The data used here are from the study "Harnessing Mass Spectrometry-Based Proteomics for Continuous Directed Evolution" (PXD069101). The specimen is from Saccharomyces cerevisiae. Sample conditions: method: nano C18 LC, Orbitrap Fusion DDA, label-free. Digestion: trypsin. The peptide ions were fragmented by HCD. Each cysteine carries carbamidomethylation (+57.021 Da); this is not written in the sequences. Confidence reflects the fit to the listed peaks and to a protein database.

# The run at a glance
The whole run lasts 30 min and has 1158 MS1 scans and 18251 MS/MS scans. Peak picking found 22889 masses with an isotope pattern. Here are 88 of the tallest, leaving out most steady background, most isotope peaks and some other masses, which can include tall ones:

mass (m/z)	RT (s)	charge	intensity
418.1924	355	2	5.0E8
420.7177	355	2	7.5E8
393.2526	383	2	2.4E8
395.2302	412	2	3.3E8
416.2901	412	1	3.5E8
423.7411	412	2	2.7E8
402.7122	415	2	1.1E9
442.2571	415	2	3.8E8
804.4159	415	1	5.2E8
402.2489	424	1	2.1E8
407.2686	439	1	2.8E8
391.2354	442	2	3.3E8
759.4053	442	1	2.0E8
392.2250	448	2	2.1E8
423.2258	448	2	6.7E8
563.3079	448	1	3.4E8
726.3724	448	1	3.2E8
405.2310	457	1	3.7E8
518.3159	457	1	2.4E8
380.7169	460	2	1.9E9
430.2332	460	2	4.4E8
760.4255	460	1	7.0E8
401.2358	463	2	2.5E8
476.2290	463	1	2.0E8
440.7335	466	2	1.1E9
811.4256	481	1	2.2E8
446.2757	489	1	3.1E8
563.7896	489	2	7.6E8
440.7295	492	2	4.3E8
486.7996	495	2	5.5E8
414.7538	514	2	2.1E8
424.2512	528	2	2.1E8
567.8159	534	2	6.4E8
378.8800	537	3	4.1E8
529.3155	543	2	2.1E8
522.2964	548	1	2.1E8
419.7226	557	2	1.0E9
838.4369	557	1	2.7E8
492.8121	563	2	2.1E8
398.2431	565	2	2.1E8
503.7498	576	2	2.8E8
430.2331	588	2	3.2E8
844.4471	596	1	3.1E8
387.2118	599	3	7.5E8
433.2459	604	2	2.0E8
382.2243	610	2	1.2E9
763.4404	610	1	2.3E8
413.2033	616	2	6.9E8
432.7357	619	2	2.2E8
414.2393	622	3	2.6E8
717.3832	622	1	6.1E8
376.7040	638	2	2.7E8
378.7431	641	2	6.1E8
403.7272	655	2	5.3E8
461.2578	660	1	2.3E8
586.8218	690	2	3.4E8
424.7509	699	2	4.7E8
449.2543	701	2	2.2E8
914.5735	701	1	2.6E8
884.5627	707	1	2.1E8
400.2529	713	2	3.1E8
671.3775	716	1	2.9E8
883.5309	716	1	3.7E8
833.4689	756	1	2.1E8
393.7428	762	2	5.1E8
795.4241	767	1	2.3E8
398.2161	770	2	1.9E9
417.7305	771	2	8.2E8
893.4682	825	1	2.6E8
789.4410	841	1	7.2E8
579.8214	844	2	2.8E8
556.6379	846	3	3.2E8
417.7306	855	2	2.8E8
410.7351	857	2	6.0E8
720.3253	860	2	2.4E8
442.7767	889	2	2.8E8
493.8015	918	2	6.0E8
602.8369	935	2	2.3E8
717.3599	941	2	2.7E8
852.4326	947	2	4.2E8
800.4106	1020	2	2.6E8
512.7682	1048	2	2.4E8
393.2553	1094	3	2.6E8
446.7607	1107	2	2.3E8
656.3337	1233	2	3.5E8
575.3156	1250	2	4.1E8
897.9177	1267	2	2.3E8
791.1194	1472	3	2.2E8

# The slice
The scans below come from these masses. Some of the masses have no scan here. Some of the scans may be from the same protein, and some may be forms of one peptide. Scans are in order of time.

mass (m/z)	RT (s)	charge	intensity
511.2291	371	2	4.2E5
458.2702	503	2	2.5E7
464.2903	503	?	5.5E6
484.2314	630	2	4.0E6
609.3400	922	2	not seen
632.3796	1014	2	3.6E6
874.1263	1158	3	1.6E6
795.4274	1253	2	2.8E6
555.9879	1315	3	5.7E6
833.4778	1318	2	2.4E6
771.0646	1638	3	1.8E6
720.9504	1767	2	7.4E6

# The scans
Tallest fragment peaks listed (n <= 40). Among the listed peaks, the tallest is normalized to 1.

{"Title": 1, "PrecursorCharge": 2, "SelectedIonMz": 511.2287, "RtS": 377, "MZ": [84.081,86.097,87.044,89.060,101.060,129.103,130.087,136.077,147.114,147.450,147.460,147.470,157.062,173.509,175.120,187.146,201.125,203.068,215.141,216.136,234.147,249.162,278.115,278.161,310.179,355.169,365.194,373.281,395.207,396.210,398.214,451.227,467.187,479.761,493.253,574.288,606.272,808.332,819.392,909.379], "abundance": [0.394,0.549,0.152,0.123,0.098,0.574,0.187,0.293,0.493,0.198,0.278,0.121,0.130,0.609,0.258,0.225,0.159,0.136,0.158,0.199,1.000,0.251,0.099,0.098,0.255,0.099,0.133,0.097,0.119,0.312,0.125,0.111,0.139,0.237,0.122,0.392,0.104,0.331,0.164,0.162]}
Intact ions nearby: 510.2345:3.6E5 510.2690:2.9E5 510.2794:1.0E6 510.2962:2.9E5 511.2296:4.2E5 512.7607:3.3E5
Explained peaks: 84.081 immonium K-17, 129.103 y1-18, 130.087 y1-17, 147.114 y1, 203.068 b2, 574.288 y6, 819.392 y9
Call: SDSGTPADSGK (90%)

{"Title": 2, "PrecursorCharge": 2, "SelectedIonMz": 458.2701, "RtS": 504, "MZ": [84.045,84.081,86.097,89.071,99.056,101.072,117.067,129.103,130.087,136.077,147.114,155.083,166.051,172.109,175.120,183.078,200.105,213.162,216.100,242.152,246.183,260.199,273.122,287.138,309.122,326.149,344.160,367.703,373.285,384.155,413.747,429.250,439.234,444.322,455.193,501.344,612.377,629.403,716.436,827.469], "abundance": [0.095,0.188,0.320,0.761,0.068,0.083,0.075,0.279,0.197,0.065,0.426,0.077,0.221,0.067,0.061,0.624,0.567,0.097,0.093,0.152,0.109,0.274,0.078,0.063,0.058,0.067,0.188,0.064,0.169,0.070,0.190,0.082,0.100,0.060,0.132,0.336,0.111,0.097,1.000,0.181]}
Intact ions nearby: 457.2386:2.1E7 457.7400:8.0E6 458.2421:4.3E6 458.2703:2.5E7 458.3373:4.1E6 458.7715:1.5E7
Explained peaks: 84.045 immonium Q-17, 84.081 immonium K-17, 86.097 immonium L/I, 101.072 immonium Q, 129.103 y1-18, 130.087 y1-17, 147.114 y1, 172.109 a2, 183.078 b2-17, 200.105 b2, 216.100 int(QS), 242.152 int(GAL), 260.199 y2, 273.122 int(SQG), 287.138 b3, 326.149 int(QSQ-18), 344.160 int(QSQ), 373.285 y3, 413.747 y8-18^2+, 444.322 y4, 455.193 b5-17, 501.344 y5, 612.377 y6-17, 629.403 y6, 716.436 y7, 827.469 y8-17
Call: AQSQGALLK (99%)

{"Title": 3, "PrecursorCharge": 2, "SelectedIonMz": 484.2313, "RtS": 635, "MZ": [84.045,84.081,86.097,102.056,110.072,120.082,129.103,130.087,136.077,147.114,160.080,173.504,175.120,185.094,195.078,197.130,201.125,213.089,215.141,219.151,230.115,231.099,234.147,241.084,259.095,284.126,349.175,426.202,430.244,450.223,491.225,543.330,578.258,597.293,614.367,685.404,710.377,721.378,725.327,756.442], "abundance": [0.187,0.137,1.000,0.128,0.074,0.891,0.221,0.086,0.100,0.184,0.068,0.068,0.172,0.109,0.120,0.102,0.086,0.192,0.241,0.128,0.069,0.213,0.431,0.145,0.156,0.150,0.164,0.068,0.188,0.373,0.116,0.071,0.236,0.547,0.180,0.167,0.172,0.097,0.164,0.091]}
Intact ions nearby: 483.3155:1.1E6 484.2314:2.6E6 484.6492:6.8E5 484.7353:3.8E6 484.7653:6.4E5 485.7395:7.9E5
Explained peaks: 84.045 immonium E-18, 86.097 immonium L/I, 102.056 a1, 120.082 immonium F, 175.120 y1, 215.141 a2, 491.225 y4, 578.258 y5, 725.327 y6
Call: ELFSSNDR (98%)

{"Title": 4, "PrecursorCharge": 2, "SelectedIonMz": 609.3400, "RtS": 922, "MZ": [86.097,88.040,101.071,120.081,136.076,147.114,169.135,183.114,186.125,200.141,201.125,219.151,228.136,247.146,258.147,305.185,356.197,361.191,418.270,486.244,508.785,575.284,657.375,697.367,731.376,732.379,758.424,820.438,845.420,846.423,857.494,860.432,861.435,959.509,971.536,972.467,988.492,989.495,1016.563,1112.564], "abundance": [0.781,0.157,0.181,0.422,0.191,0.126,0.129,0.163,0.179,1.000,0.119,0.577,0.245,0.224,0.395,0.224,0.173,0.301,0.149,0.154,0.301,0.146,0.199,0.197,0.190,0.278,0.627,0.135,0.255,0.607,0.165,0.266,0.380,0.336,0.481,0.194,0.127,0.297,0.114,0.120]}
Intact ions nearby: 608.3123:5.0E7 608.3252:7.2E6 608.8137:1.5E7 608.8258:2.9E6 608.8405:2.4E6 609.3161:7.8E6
Explained peaks: 86.097 immonium L/I, 120.081 immonium F, 219.151 a2, 247.146 b2, 356.197 y3-17, 361.191 b3, 657.375 y6, 732.379 b7, 758.424 y7, 857.494 y8, 971.536 y9
Call: FVNVTNGITPR (99%)

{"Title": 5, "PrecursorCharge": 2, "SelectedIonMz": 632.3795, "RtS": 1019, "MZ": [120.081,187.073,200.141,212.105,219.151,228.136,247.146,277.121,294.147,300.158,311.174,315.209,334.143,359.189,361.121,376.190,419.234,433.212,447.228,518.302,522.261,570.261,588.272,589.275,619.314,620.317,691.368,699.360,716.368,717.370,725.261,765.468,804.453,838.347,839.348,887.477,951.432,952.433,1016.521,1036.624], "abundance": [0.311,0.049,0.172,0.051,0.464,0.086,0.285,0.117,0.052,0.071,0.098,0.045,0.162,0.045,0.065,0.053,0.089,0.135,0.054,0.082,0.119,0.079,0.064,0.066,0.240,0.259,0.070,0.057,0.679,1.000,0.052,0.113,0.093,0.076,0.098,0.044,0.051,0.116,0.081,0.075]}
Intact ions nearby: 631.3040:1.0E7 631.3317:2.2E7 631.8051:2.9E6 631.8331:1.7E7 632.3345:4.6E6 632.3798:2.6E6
Explained peaks: 200.141 a2, 228.136 b2, 765.468 y7, 1036.624 y10
Call: NIASIPAHLISK (60%) or none of these (40%)

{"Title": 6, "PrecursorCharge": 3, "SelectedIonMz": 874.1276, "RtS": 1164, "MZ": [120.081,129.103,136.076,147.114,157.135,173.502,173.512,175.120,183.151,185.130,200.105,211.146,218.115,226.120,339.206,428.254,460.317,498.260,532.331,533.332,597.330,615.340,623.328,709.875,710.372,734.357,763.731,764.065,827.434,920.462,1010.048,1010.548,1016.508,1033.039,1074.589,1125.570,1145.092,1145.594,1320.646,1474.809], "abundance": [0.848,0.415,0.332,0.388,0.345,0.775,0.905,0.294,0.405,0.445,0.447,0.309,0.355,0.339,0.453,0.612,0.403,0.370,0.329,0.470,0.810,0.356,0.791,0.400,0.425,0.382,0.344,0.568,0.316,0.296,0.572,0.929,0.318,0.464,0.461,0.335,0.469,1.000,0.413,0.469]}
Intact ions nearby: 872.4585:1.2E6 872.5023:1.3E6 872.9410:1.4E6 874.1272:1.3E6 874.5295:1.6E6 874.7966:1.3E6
Explained peaks: 120.081 immonium F, 129.103 y1-18, 147.114 y1, 157.135 a2, 185.130 b2, 1074.589 y10, 1145.092 y21^2+, 1145.594 y21^2+ iso1
Call: ALFPQTNPANHQQVLANVTQATEK (60%) or none of these (40%)

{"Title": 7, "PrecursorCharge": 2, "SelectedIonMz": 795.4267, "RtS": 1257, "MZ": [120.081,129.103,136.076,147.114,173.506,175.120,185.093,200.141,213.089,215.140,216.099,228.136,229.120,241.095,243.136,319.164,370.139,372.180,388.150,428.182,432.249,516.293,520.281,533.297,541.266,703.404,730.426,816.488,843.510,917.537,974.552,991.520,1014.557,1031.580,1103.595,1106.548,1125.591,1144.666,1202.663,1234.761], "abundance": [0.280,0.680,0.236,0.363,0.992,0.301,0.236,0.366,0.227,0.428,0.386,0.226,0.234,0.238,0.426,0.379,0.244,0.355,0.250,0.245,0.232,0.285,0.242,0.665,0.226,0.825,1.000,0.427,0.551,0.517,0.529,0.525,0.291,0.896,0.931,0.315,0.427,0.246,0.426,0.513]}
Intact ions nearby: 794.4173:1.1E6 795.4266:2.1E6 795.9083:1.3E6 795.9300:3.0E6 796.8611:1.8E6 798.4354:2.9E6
Explained peaks: 129.103 y1-18, 147.114 y1, 213.089 b2-18, 319.164 y3, 428.182 b4-18, 432.249 y4, 516.293 y10^2+, 533.297 y5, 541.266 b5-18, 703.404 y7, 816.488 y8, 917.537 y9, 1014.557 y10-17, 1031.580 y10, 1144.666 y11
Call: ETTNLNTLGITLGDK (99%)

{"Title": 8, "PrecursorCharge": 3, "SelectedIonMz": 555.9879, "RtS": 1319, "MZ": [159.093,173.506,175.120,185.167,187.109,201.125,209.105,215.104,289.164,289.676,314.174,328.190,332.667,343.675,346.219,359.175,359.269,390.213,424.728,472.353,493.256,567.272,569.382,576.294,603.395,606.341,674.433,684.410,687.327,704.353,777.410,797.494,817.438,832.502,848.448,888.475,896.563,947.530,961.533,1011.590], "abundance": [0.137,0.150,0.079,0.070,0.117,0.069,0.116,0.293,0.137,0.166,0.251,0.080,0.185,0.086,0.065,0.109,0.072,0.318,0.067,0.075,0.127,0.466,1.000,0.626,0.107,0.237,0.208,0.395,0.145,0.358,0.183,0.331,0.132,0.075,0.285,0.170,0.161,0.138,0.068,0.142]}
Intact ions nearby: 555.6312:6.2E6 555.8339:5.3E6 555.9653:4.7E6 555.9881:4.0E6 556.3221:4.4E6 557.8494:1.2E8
Explained peaks: 359.269 y3, 472.353 y4, 493.256 b4, 603.395 y5, 606.341 b5, 674.433 y6, 832.502 y8, 947.530 y9
Call: VQHQLIDSAAMILVK (90%)

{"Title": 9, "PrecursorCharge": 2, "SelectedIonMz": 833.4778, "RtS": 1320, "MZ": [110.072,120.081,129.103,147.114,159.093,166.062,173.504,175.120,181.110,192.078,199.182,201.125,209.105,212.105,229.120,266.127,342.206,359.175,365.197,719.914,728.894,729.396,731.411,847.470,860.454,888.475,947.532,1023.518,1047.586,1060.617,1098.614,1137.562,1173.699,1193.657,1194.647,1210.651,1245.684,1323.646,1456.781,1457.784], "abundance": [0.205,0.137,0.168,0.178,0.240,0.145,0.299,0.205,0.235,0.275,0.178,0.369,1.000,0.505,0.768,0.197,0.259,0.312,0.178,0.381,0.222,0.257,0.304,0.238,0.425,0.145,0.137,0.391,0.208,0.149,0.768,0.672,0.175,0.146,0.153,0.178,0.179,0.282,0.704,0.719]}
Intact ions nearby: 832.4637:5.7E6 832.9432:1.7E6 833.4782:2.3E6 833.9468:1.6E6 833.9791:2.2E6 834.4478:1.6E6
Explained peaks: 110.072 immonium H, 129.103 y1-18, 147.114 y1, 365.197 b3, 719.914 y13^2+, 947.532 y9, 1060.617 y10, 1173.699 y11
Call: VQHQLIDSAAMILVK (90%)

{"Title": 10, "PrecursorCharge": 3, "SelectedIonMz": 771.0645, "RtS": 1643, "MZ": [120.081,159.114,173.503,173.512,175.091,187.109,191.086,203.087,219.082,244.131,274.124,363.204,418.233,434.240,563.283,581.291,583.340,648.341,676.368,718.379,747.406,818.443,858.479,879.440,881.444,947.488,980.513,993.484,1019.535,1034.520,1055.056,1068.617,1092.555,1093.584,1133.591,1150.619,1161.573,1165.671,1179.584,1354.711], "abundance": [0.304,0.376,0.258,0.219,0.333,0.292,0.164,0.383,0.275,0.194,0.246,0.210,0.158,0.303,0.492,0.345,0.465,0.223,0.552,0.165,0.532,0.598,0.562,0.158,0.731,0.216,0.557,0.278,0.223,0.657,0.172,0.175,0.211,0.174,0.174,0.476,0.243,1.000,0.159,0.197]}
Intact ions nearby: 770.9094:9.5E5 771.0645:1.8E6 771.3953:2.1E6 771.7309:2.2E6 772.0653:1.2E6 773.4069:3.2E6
Explained peaks: 120.081 immonium F, 175.091 a2, 203.087 b2, 244.131 y2-18, 274.124 b3, 583.340 y10^2+, 648.341 y5, 858.479 y7, 1019.535 y17^2+, 1055.056 y18^2+, 1068.617 y9, 1165.671 y10
Call: MAAFM(ox)ALQHEPPLPIWSLDK (90%)

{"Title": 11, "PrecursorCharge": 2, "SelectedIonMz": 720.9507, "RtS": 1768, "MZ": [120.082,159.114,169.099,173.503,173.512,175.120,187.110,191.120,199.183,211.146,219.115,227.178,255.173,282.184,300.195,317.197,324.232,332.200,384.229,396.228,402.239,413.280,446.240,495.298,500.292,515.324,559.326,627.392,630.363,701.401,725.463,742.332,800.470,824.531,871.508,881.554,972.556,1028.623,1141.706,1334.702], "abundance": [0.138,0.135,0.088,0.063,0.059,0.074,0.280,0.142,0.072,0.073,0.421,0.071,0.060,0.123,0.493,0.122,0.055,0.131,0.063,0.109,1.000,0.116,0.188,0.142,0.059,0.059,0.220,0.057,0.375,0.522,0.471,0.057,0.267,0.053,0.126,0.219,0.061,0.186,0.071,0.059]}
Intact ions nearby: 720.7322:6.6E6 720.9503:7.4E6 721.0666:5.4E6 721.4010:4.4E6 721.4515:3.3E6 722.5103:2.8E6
Explained peaks: 120.082 immonium F, 159.114 a2, 169.099 b2-18, 187.110 b2, 199.183 int(IL-28), 211.146 int(PL), 227.178 int(IL), 282.184 b3-18, 300.195 b3, 324.232 int(PLI), 384.229 y4-18, 402.239 y4, 413.280 b4, 515.324 y5, 725.463 y7, 824.531 y8, 881.554 y9, 1028.623 y10, 1141.706 y11
Call: SVILFGVPLIPGTK (99%)

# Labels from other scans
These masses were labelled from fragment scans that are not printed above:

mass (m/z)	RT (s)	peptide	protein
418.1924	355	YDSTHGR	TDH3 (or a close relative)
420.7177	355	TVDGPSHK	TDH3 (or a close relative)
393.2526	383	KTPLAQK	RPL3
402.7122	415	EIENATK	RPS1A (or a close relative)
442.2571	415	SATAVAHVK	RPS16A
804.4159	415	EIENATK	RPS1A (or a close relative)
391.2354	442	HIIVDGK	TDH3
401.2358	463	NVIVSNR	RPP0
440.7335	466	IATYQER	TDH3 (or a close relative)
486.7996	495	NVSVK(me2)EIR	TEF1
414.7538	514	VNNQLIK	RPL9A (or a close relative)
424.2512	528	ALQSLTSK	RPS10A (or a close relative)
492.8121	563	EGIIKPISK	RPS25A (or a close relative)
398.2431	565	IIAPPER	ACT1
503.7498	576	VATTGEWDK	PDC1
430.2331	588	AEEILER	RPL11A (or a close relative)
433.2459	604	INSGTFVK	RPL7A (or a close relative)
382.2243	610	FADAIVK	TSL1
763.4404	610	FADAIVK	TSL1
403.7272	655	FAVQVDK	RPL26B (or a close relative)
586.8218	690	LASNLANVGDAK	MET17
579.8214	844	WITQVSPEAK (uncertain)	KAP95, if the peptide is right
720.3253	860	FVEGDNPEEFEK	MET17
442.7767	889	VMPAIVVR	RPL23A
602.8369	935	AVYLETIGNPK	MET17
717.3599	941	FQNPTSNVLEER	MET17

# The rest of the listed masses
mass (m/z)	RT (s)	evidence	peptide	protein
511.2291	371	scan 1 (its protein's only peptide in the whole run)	SDSGTPADSGK	RSC6 (rests on one peptide)
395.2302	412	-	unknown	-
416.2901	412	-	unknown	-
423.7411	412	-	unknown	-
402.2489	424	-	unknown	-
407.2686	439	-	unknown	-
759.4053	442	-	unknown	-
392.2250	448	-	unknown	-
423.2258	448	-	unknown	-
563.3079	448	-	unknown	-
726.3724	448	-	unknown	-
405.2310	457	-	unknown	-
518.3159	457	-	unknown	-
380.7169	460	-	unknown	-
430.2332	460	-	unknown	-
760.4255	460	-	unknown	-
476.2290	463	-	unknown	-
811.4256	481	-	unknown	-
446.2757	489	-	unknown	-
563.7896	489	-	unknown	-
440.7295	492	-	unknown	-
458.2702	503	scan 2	AQSQGALLK	PFK1
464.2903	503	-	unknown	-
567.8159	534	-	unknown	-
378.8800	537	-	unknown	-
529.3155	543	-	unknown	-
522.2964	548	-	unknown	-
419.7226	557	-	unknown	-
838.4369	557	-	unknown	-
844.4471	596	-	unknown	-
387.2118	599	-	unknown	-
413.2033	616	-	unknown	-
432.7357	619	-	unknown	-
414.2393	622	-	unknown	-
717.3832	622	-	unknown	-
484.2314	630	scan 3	ELFSSNDR	NCP1
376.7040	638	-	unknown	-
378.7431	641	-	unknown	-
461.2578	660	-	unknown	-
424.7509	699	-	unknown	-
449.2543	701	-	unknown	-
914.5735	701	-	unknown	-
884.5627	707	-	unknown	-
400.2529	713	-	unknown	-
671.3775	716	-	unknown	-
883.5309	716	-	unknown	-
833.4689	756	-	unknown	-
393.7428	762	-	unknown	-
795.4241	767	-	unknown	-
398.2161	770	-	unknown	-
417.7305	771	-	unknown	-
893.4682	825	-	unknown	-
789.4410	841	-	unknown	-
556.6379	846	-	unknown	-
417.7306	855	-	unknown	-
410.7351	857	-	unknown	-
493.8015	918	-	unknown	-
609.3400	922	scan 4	FVNVTNGITPR	GPH1
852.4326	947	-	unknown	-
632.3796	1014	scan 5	NIASIPAHLISK (uncertain)	PDR12, if the peptide is right
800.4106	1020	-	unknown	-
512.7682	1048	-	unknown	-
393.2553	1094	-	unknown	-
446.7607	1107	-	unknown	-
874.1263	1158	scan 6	ALFPQTNPANHQQVLANVTQATEK (uncertain)	PUT2, if the peptide is right
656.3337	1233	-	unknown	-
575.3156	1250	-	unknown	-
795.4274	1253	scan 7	ETTNLNTLGITLGDK	EMC1
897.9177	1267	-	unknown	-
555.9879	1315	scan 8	VQHQLIDSAAMILVK	LEU2
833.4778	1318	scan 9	VQHQLIDSAAMILVK	LEU2
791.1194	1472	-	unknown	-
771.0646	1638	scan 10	MAAFM(ox)ALQHEPPLPIWSLDK	LEU2
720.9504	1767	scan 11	SVILFGVPLIPGTK	HEM2

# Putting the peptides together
- Scans 8, 9 and 10: 2 peptides of 3-isopropylmalate dehydrogenase (LEU2, P04173). These scans cover residues 173-192 and 219-233 of its 364 residues.